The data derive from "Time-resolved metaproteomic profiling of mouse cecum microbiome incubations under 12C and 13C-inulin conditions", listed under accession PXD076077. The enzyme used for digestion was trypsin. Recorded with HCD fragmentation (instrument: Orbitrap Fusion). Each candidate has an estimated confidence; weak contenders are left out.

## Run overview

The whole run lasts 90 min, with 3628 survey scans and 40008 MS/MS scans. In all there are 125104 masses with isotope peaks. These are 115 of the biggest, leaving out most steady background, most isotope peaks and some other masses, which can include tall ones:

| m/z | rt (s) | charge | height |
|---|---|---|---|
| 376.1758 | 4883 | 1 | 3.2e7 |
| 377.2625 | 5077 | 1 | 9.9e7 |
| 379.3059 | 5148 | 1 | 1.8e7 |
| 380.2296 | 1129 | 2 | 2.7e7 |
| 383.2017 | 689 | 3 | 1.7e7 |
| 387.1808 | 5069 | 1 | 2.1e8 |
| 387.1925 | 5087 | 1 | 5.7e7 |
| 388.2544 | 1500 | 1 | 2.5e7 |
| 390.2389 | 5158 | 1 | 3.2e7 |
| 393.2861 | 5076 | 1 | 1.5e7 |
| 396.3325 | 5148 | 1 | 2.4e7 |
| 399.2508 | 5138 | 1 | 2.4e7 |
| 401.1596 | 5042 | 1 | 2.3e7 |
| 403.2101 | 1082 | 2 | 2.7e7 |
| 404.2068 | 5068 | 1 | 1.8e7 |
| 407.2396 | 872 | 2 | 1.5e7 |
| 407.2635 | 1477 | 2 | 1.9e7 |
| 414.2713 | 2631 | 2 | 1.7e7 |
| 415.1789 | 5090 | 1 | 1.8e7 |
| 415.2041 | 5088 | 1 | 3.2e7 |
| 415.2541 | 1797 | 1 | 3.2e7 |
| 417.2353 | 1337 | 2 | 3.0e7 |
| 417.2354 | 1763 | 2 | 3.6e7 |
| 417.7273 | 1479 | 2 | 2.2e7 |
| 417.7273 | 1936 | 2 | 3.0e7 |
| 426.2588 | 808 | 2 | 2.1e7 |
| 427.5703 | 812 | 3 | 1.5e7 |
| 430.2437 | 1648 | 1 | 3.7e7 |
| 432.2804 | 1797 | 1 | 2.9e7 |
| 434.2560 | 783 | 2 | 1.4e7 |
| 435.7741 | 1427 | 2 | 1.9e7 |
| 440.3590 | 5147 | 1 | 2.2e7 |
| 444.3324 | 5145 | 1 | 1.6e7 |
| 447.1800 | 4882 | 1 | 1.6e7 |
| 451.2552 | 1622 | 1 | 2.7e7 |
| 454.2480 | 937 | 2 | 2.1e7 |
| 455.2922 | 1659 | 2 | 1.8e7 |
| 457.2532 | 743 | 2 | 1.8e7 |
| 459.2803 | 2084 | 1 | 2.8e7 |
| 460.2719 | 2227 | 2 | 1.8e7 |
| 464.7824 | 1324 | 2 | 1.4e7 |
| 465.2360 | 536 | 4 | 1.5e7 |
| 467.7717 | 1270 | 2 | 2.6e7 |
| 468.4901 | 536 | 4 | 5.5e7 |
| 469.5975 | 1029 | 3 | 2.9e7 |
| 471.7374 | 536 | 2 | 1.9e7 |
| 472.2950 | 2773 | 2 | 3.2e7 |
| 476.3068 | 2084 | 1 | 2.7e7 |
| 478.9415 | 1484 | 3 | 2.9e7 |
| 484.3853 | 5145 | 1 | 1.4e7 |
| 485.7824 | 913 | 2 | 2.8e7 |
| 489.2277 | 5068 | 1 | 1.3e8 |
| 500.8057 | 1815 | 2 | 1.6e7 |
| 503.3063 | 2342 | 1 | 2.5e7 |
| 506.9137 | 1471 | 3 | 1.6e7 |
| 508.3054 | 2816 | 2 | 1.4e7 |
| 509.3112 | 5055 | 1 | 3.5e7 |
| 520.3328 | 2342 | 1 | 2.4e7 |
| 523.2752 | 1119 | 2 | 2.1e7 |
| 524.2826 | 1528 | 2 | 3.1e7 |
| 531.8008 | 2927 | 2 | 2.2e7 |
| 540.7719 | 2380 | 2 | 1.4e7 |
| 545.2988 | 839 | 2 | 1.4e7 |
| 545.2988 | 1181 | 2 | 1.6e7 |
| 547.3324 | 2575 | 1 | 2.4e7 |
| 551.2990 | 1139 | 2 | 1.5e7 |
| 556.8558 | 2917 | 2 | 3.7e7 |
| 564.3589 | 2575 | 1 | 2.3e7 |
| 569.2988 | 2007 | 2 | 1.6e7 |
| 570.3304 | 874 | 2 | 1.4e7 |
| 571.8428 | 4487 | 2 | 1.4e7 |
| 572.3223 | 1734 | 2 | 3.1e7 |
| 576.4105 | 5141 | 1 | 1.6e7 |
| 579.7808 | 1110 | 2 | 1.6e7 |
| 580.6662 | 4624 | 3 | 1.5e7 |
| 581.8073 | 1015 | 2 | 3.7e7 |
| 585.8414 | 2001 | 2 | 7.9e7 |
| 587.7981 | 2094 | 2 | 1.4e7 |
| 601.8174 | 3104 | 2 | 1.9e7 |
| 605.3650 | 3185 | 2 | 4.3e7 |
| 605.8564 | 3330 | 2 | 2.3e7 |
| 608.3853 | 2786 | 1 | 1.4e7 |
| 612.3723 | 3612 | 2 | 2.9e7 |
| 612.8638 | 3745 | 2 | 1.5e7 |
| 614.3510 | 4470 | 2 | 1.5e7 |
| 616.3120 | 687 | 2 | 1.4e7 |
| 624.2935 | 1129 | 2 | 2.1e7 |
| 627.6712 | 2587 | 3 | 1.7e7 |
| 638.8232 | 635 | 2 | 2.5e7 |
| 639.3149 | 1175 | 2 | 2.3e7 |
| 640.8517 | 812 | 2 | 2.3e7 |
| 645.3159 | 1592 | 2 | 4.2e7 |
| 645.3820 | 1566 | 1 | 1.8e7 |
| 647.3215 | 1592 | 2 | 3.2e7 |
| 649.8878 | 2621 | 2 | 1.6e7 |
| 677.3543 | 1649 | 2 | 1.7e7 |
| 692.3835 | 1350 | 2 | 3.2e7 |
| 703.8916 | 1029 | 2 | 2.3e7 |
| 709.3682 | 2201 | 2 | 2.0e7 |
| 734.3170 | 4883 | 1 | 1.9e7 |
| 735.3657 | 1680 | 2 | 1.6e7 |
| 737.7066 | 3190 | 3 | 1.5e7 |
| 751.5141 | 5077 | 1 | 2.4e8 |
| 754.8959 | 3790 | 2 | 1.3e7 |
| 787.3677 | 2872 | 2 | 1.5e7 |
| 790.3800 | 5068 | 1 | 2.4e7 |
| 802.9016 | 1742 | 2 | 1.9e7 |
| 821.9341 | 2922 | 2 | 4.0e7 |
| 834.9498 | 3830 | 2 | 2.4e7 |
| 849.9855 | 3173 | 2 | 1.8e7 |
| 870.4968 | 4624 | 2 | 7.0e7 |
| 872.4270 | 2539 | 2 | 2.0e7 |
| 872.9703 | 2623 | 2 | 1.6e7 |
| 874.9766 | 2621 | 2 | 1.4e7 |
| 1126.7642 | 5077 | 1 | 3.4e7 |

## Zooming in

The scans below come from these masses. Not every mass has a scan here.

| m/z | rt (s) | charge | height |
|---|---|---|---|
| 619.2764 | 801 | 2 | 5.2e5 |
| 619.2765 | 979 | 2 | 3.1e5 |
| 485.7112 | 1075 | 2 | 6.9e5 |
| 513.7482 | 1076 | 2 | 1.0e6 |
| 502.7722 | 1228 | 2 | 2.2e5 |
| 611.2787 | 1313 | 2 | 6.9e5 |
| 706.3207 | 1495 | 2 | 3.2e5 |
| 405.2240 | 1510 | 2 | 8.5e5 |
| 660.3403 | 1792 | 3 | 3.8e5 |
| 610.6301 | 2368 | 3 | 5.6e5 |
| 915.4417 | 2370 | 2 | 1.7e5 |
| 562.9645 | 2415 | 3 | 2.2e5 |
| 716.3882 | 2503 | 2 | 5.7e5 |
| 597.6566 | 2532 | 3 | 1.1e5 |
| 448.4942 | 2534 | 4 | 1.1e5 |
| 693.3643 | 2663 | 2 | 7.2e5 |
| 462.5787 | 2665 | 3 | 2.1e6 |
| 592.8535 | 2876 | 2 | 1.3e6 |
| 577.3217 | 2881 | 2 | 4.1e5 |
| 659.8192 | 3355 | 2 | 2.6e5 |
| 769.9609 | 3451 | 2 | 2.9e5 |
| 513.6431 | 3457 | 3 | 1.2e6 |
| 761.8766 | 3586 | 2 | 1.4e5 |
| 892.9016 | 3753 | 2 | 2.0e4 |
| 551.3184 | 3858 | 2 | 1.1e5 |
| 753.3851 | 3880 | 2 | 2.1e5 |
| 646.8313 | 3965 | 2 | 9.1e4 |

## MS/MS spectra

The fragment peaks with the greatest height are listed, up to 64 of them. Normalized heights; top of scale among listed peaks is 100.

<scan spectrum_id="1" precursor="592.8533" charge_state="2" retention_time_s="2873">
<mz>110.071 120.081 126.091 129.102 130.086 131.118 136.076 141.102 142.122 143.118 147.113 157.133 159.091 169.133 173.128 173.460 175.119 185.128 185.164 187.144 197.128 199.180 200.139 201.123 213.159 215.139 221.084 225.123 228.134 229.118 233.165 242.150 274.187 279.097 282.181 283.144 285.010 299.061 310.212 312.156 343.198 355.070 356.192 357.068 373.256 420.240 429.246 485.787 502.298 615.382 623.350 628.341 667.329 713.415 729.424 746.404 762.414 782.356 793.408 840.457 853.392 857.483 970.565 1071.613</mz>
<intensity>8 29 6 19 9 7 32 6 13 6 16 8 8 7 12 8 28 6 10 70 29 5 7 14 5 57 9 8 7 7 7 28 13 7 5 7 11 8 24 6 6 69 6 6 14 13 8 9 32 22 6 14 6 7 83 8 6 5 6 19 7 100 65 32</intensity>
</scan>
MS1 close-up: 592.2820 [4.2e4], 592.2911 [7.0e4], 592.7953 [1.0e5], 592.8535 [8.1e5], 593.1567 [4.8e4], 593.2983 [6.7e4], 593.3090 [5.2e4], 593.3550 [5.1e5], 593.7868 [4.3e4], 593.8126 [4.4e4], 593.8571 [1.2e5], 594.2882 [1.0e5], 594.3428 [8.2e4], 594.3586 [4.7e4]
Peak labels: 175.12: y1, 187.14: a2, 197.13: b2-18, 200.14: internal-NL-28, 201.12: internal-EV-28, 215.14: b2, 228.13: internal-NL, 229.12: internal-EV, 242.15: internal-IQ, 274.19: y2, 310.21: b3-18, 343.20: internal-TIQ, 356.19: internal-IQN, 373.26: y3, 420.24: y7-18^2+, 429.25: y7^2+, 485.79: y8^2+, 502.30: y4, 615.38: y5, 729.42: y6, 840.46: y7-17, 857.48: y7, 970.57: y8, 1071.61: y9
Best hit: ITIQNLEVVR 99%

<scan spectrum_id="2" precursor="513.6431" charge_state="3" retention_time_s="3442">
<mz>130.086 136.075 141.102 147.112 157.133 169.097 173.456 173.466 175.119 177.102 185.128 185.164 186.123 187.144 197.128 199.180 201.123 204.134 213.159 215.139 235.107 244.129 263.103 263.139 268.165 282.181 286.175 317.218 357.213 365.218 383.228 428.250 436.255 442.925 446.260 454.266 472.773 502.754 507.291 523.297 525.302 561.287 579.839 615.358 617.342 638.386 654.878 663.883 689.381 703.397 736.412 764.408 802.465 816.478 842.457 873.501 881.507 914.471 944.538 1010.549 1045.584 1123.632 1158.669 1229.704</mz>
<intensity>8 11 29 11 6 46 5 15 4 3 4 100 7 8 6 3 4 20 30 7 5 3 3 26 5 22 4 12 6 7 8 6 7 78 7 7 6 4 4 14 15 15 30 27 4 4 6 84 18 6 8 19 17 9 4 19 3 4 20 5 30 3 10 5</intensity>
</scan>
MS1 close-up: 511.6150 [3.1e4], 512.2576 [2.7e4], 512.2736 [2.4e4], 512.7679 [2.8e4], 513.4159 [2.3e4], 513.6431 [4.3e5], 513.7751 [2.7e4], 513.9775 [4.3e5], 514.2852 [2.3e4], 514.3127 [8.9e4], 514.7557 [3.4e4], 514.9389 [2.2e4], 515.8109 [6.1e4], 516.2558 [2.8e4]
Peak labels: 130.09: y1-17, 141.10: internal-PA-28, 147.11: y1, 157.13: internal-AL-28, 169.10: internal-PA, 185.13: internal-AL, 185.16: a2, 186.12: y2-18, 187.14: internal-LT-28, 197.13: internal-VP, 204.13: y2, 213.16: b2, 215.14: internal-LT, 244.13: internal-KD, 268.17: internal-VPA, 282.18: internal-PAL, 286.18: internal-ALT, 317.22: y3, 357.21: internal-LKD, 383.23: internal-PALT, 428.25: y4-18, 442.93: y13^3+, 446.26: y4, 454.27: internal-PALTA, 472.77: y9^2+, 523.30: y10^2+, 525.30: internal-PALTAA, 561.29: y5, 579.84: y11^2+, 615.36: y12^2+, 654.88: y13-18^2+, 663.88: y13^2+, 689.38: y6, 802.47: y7, 873.50: y8, 944.54: y9, 1045.58: y10, 1158.67: y11, 1229.70: y12
Best hit: IVPALTAALKDELGK 99%

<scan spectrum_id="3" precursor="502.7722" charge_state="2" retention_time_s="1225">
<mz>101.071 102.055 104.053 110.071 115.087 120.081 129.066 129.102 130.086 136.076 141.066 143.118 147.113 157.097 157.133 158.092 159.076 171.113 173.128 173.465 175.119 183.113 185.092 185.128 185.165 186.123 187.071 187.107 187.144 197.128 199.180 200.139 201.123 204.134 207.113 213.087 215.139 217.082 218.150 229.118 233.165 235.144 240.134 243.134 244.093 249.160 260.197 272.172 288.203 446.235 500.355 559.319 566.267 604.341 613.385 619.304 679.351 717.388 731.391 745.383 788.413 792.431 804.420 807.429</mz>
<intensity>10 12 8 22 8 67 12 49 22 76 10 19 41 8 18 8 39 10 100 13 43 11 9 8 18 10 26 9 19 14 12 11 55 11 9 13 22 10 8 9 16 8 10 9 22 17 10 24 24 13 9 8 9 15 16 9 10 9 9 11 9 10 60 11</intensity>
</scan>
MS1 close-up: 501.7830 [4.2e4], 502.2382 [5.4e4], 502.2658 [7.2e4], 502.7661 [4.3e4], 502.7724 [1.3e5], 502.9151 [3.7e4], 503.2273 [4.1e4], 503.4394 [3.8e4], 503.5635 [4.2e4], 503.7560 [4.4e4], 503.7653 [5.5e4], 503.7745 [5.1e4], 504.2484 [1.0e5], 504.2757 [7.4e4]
Peak labels: 102.06: E immonium, 158.09: y1-17, 173.13: a2, 175.12: y1, 183.11: b2-18, 201.12: b2, 446.24: y4, 717.39: y7, 804.42: y8
Best hit: SLSGTIEAAR 90%

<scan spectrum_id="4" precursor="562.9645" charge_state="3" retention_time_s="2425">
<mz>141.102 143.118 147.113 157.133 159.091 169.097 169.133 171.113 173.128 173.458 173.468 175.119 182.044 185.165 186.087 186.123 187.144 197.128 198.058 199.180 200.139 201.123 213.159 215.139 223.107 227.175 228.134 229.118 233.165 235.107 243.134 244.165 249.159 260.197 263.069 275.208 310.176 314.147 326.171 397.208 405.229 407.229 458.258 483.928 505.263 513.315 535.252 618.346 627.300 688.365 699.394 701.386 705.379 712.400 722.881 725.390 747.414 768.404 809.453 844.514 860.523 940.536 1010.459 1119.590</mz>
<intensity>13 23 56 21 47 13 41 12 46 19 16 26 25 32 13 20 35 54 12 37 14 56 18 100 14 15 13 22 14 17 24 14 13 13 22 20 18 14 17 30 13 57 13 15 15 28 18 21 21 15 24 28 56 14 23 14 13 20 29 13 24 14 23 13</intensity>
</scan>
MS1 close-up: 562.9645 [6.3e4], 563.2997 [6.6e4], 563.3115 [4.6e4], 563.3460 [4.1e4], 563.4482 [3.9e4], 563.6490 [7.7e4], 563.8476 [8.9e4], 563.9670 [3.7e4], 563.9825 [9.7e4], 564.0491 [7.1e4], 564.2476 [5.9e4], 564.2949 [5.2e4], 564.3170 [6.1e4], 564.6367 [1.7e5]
Peak labels: 147.11: y1, 215.14: a2, 243.13: b2, 275.21: y2, 326.17: internal-PVE, 505.26: y4, 618.35: y5, 627.30: internal-PVETEA, 705.38: y6, 722.88: y13^2+, 1119.59: y10
Best hit: ELPVETEAISIDDKK 99%

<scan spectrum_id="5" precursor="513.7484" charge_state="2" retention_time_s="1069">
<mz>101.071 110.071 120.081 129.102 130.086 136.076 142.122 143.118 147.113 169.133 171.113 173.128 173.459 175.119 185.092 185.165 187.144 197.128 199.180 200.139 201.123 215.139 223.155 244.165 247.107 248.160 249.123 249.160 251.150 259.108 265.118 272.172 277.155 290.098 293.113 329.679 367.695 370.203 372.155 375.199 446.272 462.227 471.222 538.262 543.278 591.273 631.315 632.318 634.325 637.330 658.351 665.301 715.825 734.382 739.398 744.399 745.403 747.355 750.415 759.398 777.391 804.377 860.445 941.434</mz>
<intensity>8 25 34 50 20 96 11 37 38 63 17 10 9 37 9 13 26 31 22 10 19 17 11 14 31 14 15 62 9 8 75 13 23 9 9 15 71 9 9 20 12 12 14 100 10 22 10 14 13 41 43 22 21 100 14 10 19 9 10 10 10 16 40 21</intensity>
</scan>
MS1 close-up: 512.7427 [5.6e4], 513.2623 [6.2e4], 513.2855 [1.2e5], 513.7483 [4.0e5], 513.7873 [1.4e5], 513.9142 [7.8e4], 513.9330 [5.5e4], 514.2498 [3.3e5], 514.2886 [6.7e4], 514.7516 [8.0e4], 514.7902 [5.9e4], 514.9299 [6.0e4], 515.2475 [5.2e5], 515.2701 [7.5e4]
Peak labels: 136.08: Y immonium, 175.12: y1, 265.12: a2, 293.11: b2, 367.70: y6^2+, 372.16: b3-18, 375.20: y3, 471.22: b4-18, 538.26: y4, 637.33: y5, 734.38: y6
Best hit: EYPVYAER 98%

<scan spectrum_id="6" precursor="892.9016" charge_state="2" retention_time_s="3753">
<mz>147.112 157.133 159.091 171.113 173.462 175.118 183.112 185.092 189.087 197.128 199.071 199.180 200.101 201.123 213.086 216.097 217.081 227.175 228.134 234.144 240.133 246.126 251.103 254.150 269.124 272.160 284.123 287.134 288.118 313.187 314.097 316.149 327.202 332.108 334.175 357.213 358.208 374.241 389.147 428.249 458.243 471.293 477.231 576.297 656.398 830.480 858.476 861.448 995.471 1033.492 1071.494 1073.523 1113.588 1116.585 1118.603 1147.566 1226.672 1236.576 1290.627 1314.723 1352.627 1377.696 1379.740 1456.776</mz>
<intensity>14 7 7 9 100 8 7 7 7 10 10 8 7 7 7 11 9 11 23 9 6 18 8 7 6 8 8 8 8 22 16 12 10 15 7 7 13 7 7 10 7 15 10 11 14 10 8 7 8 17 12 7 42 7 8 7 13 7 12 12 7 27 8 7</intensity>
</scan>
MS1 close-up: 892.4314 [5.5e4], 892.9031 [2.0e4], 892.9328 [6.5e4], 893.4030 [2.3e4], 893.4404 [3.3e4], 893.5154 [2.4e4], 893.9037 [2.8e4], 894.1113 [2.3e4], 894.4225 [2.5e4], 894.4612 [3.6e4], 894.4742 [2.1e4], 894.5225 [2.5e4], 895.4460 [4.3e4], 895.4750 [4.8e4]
Peak labels: 147.11: y1, 159.09: W immonium, 189.09: a2, 199.07: b2-18, 217.08: b2, 234.14: y2, 314.10: b3-18, 332.11: b3, 477.23: y4, 576.30: y5, 861.45: y7, 1033.49: y9, 1290.63: y12
Best hit: DTDYSGLGDWVVNESK 99%

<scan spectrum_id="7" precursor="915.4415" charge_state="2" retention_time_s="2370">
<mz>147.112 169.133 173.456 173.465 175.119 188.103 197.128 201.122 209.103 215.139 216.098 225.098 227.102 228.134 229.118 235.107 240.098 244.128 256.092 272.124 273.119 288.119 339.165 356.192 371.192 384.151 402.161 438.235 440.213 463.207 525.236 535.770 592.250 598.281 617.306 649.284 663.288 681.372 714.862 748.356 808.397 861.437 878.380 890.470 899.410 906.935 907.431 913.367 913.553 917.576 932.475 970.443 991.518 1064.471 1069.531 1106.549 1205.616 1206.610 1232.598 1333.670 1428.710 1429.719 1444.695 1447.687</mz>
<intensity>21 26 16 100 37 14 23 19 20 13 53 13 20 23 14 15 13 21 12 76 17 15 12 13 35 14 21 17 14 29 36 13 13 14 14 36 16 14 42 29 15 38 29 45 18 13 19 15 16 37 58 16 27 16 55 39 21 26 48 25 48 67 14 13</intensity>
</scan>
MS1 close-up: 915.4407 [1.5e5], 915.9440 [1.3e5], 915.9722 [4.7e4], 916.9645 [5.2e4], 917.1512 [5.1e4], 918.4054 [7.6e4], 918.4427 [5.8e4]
Peak labels: 175.12: y1, 188.10: a2, 216.10: b2, 256.09: b3-17, 273.12: b3, 288.12: internal-TGE, 384.15: b4-18, 402.16: b4, 463.21: y3, 598.28: b6, 649.28: y4, 681.37: internal-PVYHAI, 714.86: y11^2+, 748.36: y5, 861.44: y6, 932.48: y7, 1069.53: y8, 1232.60: y9, 1428.71: y11, 1429.72: y11 isotope
Best hit: NTGEPVYHAIVWQC(cam)R 99%

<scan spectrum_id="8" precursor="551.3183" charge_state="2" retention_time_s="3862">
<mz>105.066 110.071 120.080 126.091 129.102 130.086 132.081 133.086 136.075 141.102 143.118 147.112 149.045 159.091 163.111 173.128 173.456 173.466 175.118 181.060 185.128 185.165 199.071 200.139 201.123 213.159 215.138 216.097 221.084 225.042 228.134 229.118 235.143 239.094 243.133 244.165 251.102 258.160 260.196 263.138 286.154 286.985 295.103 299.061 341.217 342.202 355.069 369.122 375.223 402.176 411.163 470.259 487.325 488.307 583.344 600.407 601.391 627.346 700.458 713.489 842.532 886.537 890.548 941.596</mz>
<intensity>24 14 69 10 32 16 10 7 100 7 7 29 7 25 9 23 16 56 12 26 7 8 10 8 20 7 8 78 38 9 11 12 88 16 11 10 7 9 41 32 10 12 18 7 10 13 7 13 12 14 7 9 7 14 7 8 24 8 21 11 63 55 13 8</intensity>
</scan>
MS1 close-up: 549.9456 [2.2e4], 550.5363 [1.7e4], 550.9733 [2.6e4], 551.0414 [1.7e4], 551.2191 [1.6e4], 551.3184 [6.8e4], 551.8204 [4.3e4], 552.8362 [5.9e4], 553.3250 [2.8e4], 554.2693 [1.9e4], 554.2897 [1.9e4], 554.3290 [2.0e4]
Peak labels: 129.10: y1-18, 130.09: y1-17, 147.11: y1, 159.09: W immonium, 199.07: b2-17, 216.10: b2, 260.20: y2, 342.20: internal-ILD, 375.22: y3, 402.18: b3, 488.31: y4, 601.39: y5, 700.46: y6, 886.54: y7
Best hit: SQWVILDLK 99%

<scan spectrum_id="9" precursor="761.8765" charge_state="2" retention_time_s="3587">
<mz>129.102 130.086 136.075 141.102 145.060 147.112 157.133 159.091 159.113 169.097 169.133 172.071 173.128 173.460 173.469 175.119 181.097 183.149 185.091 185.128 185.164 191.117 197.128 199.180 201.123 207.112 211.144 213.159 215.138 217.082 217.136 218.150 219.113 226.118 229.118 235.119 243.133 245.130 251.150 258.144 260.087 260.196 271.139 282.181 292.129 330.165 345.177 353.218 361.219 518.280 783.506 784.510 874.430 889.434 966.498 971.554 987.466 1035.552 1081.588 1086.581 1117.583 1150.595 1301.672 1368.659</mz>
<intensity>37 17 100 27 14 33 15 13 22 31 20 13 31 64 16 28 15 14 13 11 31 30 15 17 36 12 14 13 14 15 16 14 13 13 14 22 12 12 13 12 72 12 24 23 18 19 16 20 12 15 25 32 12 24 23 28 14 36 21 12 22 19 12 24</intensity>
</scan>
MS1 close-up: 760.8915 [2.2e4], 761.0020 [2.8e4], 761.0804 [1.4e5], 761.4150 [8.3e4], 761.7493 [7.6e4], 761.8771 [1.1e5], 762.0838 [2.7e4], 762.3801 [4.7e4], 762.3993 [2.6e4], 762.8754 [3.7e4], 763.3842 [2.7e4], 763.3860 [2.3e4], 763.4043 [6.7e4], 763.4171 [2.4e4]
Peak labels: 129.10: y1-18, 130.09: y1-17, 136.08: Y immonium, 145.06: b2, 147.11: y1, 201.12: y2-17, 218.15: y2, 260.09: b3, 282.18: internal-PAI, 518.28: y9^2+, 1035.55: y9
Best hit: SGDIDPAIMEYIAK 90%

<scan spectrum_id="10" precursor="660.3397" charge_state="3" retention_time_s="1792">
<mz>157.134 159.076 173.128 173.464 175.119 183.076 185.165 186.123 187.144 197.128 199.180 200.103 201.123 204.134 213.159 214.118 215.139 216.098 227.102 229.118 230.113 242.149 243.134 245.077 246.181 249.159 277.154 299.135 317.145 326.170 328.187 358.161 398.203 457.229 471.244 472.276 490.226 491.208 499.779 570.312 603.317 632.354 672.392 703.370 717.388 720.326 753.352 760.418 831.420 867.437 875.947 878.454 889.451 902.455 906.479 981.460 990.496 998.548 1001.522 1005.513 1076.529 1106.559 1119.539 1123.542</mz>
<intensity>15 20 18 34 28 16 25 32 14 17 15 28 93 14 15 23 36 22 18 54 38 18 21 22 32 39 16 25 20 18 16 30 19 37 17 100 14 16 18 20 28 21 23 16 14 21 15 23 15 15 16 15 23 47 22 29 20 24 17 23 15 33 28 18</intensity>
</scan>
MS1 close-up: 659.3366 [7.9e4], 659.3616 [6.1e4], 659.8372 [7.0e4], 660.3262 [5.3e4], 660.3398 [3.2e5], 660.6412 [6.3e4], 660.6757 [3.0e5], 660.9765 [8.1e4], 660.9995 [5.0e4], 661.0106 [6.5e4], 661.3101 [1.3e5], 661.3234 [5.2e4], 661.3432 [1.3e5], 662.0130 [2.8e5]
Peak labels: 201.12: a2, 229.12: b2, 246.18: y2, 299.14: internal-TQS-18, 317.15: internal-TQS, 326.17: internal-PEV, 328.19: y6-17^2+, 398.20: internal-APTQ, 472.28: y4, 499.78: y9^2+, 672.39: y6, 875.95: y16^2+, 981.46: b9, 998.55: y9
Best hit: VENTISHEAPTQSIPEVK 90%

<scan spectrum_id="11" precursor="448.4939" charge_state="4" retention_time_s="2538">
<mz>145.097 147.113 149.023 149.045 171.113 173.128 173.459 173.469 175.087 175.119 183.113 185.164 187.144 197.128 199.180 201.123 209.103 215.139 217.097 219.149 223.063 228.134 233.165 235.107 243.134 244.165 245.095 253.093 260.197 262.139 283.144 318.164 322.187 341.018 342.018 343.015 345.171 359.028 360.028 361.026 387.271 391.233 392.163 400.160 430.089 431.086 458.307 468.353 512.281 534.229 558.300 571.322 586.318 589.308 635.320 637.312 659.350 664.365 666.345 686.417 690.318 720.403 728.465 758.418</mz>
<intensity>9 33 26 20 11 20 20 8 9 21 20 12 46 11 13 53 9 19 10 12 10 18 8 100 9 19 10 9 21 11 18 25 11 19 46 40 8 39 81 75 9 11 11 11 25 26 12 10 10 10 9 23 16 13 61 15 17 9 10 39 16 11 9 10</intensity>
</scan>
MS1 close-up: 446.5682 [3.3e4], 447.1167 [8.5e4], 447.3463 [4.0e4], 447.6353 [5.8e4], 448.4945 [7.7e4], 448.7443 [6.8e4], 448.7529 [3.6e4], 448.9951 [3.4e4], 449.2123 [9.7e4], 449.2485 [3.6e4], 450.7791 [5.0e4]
Peak labels: 147.11: y1, 228.13: b2, 260.20: y2, 345.17: b7-18^2+, 512.28: y4, 534.23: b5-17, 558.30: b12-17^2+, 571.32: y11^2+, 659.35: y5, 690.32: b7-17, 758.42: y6
Best hit: QVAHDVGVGAVVFHDLK 90%

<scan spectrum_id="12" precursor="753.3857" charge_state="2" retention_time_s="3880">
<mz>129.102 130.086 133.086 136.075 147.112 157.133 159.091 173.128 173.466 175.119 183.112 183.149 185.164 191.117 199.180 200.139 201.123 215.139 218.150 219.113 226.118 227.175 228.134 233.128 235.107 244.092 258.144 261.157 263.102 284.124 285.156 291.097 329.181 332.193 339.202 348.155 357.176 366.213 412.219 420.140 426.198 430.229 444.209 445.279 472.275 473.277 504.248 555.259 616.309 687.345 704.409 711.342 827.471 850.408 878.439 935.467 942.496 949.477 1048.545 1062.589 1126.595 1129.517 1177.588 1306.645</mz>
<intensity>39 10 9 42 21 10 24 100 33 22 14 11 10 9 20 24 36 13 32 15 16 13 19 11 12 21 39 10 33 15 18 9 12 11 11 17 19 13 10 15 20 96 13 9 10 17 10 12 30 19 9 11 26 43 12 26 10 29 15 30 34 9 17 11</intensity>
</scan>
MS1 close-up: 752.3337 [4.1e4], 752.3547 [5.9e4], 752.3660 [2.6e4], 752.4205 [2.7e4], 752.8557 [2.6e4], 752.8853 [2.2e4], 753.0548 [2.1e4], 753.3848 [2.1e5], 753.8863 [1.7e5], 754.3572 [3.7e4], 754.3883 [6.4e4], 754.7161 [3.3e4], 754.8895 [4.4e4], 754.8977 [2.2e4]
Peak labels: 129.10: y1-18, 130.09: y1-17, 136.08: Y immonium, 147.11: y1, 159.09: W immonium, 173.13: a2, 183.11: b2-18, 200.14: y2-18, 201.12: b2, 218.15: y2, 235.11: internal-YA, 244.09: internal-GAD, 258.14: b3, 284.12: internal-PDA, 329.18: b4, 357.18: internal-LGAD, 412.22: y4-18, 426.20: b5-18, 430.23: y4, 444.21: b5, 616.31: y5, 687.35: y6, 850.41: y7, 949.48: y8, 1177.59: y10
Best hit: SLGADLVYAWPDAK 99%

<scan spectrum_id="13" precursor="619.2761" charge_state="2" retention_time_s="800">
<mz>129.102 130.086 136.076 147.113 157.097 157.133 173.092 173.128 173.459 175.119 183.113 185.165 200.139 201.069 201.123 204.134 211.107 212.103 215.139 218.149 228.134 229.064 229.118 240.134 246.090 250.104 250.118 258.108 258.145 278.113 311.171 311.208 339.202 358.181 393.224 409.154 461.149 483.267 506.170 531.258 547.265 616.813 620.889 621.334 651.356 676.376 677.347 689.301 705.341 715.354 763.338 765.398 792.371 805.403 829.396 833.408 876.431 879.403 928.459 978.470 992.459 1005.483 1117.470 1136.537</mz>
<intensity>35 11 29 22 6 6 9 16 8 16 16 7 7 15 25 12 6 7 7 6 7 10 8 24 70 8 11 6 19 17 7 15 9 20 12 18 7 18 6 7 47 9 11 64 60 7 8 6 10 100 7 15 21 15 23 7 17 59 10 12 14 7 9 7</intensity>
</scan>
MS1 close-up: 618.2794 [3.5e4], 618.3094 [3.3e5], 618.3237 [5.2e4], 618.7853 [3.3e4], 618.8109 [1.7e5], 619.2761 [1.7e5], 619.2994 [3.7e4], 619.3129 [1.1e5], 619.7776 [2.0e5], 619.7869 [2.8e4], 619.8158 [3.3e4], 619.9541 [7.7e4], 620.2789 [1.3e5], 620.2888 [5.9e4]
Peak labels: 136.08: Y immonium, 175.12: y1, 229.06: b2-17, 246.09: b2, 358.18: y6^2+, 409.15: b3, 483.27: y4-64, 506.17: b4-17, 547.27: y4, 651.36: y6-64, 715.35: y6, 765.40: y7-64, 829.40: y7, 928.46: y8-64, 992.46: y8
Best hit: MNYNPAPQM(ox)R 99%

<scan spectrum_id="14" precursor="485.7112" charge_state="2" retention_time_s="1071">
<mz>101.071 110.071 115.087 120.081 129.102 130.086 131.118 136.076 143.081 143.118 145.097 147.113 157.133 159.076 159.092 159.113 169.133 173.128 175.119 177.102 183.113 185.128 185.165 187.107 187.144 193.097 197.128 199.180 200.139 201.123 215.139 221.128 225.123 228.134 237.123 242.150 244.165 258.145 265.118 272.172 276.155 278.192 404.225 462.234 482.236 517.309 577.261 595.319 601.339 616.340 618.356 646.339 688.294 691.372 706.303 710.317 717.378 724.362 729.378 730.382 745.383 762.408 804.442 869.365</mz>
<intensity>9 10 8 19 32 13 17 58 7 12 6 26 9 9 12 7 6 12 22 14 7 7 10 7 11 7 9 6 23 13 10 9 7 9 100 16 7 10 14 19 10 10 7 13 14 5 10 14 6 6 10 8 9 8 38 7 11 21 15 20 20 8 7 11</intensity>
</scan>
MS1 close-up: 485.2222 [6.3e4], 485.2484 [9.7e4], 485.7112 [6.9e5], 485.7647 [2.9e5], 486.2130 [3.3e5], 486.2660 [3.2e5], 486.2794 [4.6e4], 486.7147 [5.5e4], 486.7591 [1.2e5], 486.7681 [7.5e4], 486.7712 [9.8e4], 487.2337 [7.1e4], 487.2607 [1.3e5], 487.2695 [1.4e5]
Peak labels: 129.10: y1-18, 130.09: y1-17, 136.08: Y immonium, 147.11: y1, 159.09: W immonium, 237.12: a2, 258.15: y2-18, 265.12: b2, 276.16: y2, 462.23: y3, 577.26: y4, 688.29: y5-18, 706.30: y5, 869.37: y6
Best hit: TYEDWEK 99%

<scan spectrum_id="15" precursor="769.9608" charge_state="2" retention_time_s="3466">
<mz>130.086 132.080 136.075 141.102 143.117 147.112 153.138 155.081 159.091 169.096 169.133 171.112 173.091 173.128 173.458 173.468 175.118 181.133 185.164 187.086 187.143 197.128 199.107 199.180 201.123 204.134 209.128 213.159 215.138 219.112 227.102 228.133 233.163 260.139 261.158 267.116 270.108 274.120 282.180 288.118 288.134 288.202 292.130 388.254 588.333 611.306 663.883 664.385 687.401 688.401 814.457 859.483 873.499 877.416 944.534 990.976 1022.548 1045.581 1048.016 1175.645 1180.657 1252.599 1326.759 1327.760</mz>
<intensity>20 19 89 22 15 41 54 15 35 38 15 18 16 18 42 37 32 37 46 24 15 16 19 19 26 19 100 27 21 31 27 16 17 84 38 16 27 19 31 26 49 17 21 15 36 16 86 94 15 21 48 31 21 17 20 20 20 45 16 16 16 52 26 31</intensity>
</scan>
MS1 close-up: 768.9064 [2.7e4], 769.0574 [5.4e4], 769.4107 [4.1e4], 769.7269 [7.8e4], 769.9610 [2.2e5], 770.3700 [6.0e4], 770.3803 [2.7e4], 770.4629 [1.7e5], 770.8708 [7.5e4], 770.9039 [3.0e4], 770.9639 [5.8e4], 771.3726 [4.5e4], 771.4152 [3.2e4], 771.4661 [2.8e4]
The same neutral mass as scan 2, in a different charge state and at about the same time. Recurring here: scan 2's b2, y1, y2, y8, y9, y10 and y13^2+.
Peak labels: 130.09: y1-17, 147.11: y1, 185.16: a2, 204.13: y2, 213.16: b2, 663.88: y13^2+, 664.39: y13^2+ isotope, 873.50: y8, 944.53: y9, 1045.58: y10, 1326.76: y13, 1327.76: y13 isotope
Best hit: IVPALTAALKDELGK 90%

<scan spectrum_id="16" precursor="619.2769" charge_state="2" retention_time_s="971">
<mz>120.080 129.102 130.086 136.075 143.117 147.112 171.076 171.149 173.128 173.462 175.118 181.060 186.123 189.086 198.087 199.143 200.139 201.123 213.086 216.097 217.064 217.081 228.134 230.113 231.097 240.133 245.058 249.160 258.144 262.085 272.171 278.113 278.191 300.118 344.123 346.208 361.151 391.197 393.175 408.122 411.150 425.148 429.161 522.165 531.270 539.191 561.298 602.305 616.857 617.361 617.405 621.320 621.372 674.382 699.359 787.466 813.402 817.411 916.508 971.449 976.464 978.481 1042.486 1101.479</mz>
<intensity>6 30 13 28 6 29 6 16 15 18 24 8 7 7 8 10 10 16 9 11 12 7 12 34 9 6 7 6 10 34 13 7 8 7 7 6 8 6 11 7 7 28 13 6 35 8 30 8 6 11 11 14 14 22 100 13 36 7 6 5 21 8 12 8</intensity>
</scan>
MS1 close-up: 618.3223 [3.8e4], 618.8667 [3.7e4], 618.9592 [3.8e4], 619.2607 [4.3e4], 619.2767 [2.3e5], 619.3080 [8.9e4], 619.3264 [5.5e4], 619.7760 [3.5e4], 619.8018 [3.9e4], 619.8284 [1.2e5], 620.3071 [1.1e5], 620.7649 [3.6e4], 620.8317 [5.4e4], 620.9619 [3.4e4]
Peak labels: 136.08: Y immonium, 175.12: y1, 198.09: b2-64, 245.06: b2-17, 262.09: b2, 361.15: b3-64, 408.12: b3-17, 425.15: b3, 522.17: b4-17, 531.27: y4, 539.19: b4, 602.31: y5, 699.36: y6, 813.40: y7, 976.46: y8
Best hit: M(ox)NYNPAPQMR 99%

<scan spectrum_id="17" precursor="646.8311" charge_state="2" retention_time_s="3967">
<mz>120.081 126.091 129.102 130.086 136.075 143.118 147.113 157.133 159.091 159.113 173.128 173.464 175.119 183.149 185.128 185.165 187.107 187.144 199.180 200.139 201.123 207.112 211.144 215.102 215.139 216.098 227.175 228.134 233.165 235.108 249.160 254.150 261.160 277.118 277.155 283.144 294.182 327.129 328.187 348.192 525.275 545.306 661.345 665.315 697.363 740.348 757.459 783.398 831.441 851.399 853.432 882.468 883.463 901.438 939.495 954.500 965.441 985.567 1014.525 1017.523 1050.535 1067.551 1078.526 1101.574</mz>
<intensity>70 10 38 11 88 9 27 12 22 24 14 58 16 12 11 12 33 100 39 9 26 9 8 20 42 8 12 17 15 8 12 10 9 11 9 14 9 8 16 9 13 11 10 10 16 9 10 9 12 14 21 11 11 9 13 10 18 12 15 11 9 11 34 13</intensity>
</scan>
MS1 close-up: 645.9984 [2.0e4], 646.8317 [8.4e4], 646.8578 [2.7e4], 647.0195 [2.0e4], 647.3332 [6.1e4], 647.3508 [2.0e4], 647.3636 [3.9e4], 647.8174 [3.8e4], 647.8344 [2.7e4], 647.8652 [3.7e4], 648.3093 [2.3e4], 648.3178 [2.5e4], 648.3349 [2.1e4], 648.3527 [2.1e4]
Peak labels: 129.10: y1-18, 130.09: y1-17, 147.11: y1, 159.09: W immonium, 187.14: a2, 215.14: b2, 277.12: y2-17, 665.32: y5, 851.40: y6, 901.44: y7-64, 965.44: y7, 1014.53: y8-64, 1078.53: y8
Best hit: TILNWLEEM(ox)K 99%

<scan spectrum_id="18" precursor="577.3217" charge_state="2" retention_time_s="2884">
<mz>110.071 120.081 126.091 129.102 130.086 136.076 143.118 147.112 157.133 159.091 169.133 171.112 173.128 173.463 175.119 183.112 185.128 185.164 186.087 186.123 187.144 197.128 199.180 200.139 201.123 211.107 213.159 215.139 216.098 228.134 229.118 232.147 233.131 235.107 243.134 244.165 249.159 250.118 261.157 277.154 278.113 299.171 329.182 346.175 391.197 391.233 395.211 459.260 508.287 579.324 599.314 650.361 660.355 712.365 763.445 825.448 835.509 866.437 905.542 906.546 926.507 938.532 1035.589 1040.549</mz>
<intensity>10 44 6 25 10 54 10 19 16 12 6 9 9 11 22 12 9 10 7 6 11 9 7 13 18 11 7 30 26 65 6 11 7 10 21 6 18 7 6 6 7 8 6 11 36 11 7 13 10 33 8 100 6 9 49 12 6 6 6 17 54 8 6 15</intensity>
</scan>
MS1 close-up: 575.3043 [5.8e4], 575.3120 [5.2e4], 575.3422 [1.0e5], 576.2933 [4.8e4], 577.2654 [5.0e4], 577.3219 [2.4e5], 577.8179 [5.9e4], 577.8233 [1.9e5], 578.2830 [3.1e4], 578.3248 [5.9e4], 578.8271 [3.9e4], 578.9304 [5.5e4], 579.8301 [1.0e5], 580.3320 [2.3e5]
Peak labels: 120.08: F immonium, 136.08: Y immonium, 157.13: internal-IA-28, 175.12: y1, 185.13: internal-IA, 200.14: a2, 211.11: b2-17, 228.13: b2, 235.11: internal-SF, 249.16: internal-YI-28, 250.12: internal-NY-28, 277.15: internal-YI, 278.11: internal-NY, 391.20: b3, 508.29: y4, 579.32: y5, 650.36: y6, 763.45: y7, 926.51: y8, 1040.55: y9
Best hit: INYIAASFVR 99%

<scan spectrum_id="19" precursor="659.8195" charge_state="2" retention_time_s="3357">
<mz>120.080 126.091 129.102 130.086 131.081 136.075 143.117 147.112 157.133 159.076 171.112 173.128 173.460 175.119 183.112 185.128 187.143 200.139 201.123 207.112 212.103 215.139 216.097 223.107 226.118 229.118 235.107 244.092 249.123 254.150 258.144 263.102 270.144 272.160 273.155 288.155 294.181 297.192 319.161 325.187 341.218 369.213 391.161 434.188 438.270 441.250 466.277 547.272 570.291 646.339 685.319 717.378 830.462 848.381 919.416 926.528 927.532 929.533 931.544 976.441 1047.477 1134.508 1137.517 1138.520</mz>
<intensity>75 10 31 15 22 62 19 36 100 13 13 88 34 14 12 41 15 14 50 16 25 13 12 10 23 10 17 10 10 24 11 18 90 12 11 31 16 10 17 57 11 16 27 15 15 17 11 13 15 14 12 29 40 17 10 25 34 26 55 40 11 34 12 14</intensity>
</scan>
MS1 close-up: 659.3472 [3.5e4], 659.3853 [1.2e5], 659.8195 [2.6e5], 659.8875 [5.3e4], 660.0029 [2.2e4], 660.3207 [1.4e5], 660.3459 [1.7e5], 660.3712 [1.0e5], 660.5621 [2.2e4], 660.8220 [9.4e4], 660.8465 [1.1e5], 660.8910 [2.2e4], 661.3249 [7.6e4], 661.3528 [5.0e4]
Peak labels: 120.08: F immonium, 129.10: y1-18, 130.09: y1-17, 136.08: Y immonium, 147.11: y1, 157.13: a2, 185.13: b2, 216.10: internal-SAG, 254.15: b3-18, 272.16: b3, 294.18: y2, 325.19: b4-18, 441.25: y3, 570.29: y4, 685.32: y5, 848.38: y6, 919.42: y7, 976.44: y8, 1047.48: y9, 1134.51: y10
Best hit: ALSAGAYDEFFK 99%

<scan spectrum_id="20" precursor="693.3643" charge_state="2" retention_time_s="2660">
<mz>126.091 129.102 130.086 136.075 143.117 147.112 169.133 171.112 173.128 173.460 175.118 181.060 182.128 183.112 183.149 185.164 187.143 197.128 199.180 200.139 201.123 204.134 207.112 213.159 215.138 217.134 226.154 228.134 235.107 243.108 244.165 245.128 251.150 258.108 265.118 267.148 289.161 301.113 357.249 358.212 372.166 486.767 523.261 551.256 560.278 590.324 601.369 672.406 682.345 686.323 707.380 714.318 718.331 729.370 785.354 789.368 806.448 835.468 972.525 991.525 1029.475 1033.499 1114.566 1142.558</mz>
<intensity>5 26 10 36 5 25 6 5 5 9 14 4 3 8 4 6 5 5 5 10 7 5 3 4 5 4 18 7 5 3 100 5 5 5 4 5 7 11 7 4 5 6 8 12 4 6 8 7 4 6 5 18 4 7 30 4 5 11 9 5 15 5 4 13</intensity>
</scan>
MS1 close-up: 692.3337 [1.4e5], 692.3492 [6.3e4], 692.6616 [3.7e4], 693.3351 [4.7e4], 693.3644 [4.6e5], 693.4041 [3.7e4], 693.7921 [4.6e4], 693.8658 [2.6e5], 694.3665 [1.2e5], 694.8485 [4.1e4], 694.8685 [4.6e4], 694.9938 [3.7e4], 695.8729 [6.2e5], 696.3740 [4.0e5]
Peak labels: 129.10: y1-18, 130.09: y1-17, 136.08: Y immonium, 147.11: y1, 207.11: internal-YA-28, 217.13: internal-PF-28, 226.15: y2-18, 235.11: internal-YA, 244.17: y2, 245.13: internal-PF, 251.15: internal-LH, 301.11: b3, 357.25: y3, 358.21: internal-PFL, 372.17: internal-HYA, 486.77: y8^2+, 523.26: a5, 551.26: b5, 601.37: y5, 672.41: y6, 686.32: a6, 714.32: b6, 785.35: b7, 835.47: y7, 972.53: y8, 1029.48: b9, 1114.57: a10, 1142.56: b10
Best hit: DGQLHYAPFLPK 99%

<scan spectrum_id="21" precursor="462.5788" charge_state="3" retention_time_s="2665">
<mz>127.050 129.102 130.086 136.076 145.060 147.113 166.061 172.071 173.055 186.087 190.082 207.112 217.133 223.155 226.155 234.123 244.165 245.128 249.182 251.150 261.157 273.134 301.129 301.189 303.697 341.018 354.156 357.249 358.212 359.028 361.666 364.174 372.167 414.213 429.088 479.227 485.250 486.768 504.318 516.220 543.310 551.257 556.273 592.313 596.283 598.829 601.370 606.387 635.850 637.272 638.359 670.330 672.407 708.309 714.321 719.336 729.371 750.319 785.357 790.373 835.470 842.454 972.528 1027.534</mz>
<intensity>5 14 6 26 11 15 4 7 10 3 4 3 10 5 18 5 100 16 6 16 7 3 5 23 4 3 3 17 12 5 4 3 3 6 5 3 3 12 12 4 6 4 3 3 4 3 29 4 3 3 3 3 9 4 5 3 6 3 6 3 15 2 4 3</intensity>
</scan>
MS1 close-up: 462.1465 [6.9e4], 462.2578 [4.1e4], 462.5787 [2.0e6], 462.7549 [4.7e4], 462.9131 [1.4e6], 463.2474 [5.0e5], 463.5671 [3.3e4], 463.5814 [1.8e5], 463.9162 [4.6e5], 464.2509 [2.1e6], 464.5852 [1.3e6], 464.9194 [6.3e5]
Same neutral mass as scan 20, at another charge and at about the same time. The peaks in common include that scan's y1, y2, y3, y5, y6, y7, y8 and y8^2+.
Peak labels: 129.10: y1-18, 130.09: y1-17, 136.08: Y immonium, 145.06: a2, 147.11: y1, 173.06: b2, 186.09: internal-GQ, 217.13: internal-PF-28, 223.16: internal-LH-28, 226.16: y2-18, 244.17: y2, 245.13: internal-PF, 251.15: internal-LH, 261.16: internal-FL, 273.13: internal-HY-28, 301.13: internal-HY, 301.19: y5^2+, 357.25: y3, 358.21: internal-PFL, 372.17: internal-HYA, 414.21: internal-LHY, 479.23: internal-YAPF, 485.25: internal-LHYA, 486.77: y8^2+, 504.32: y4, 543.31: y9^2+, 551.26: b5, 598.83: y10-17^2+, 601.37: y5, 635.85: y11^2+, 672.41: y6, 714.32: b6, 785.36: b7, 835.47: y7, 972.53: y8
Best hit: DGQLHYAPFLPK 99%

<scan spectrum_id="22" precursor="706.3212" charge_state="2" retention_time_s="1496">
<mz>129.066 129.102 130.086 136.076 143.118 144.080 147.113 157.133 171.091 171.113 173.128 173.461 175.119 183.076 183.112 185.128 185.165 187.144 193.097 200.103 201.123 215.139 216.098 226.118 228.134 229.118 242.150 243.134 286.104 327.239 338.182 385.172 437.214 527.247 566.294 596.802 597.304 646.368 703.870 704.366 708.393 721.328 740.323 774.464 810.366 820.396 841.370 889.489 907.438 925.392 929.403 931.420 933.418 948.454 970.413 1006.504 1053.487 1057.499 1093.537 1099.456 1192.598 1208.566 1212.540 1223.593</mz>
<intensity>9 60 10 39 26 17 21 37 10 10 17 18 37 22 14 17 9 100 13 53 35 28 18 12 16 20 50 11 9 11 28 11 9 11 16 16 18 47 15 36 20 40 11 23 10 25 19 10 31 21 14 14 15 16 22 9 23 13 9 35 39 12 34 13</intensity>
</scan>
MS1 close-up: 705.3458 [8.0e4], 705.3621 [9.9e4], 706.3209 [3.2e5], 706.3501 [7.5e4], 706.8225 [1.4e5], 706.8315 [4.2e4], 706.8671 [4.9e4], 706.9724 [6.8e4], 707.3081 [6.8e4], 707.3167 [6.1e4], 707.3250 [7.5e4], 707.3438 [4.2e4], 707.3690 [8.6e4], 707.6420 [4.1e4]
Peak labels: 175.12: y1, 183.08: b2-17, 200.10: b2, 437.21: y3, 740.32: y6, 841.37: y7, 970.41: y8, 1099.46: y9, 1212.54: y10
Best hit: AQIEETTSDFDR 99%

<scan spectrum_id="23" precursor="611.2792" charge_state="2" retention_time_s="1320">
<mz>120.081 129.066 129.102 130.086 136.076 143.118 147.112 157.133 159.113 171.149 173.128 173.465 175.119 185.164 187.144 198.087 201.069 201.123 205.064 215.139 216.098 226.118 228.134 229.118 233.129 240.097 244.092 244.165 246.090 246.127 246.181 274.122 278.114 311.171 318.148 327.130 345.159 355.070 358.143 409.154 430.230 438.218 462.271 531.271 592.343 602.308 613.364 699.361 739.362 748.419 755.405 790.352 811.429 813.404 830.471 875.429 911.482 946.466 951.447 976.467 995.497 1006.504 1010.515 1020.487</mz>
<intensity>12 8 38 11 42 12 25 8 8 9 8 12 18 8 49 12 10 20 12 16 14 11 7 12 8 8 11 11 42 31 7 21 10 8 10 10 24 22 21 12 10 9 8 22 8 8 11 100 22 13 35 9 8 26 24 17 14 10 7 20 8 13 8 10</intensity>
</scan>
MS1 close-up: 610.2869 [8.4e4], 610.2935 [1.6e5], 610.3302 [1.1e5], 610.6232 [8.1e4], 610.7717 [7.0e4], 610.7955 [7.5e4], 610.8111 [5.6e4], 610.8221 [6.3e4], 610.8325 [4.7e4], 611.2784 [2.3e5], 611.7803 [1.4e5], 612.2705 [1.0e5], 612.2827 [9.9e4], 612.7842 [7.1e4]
Against scan 13, this peptide measures about 15.99 Da lighter. Shared peaks include scan 13's b2, b3 and y1. Shifted by that mass: scan 13's y4 to 531.27, y6 to 699.36, y7 to 813.40, y8 to 976.47.
Peak labels: 136.08: Y immonium, 175.12: y1, 246.09: b2, 409.15: b3, 531.27: y4, 602.31: y5, 699.36: y6, 813.40: y7, 976.47: y8
Best hit: MNYNPAPQMR 99%

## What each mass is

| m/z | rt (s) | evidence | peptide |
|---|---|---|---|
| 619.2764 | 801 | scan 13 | MNYNPAPQM(ox)R |
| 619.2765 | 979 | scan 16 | M(ox)NYNPAPQMR |
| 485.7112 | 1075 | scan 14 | TYEDWEK |
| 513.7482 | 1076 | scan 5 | EYPVYAER |
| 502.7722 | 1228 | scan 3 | SLSGTIEAAR |
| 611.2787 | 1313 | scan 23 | MNYNPAPQMR |
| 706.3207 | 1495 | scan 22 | AQIEETTSDFDR |
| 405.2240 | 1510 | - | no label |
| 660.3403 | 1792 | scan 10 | VENTISHEAPTQSIPEVK |
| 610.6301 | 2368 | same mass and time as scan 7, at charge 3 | NTGEPVYHAIVWQC(cam)R |
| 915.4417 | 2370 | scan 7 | NTGEPVYHAIVWQC(cam)R |
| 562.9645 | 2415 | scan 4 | ELPVETEAISIDDKK |
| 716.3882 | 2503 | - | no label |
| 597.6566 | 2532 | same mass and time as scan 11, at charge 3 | QVAHDVGVGAVVFHDLK |
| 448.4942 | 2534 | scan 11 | QVAHDVGVGAVVFHDLK |
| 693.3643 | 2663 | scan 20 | DGQLHYAPFLPK |
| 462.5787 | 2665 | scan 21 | DGQLHYAPFLPK |
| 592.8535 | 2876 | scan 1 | ITIQNLEVVR |
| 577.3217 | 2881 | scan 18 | INYIAASFVR |
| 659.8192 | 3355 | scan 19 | ALSAGAYDEFFK |
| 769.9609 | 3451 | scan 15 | IVPALTAALKDELGK |
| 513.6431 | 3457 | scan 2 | IVPALTAALKDELGK |
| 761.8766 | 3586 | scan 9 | SGDIDPAIMEYIAK |
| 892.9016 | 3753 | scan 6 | DTDYSGLGDWVVNESK |
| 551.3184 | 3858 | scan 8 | SQWVILDLK |
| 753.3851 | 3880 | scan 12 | SLGADLVYAWPDAK |
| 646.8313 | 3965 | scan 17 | TILNWLEEM(ox)K |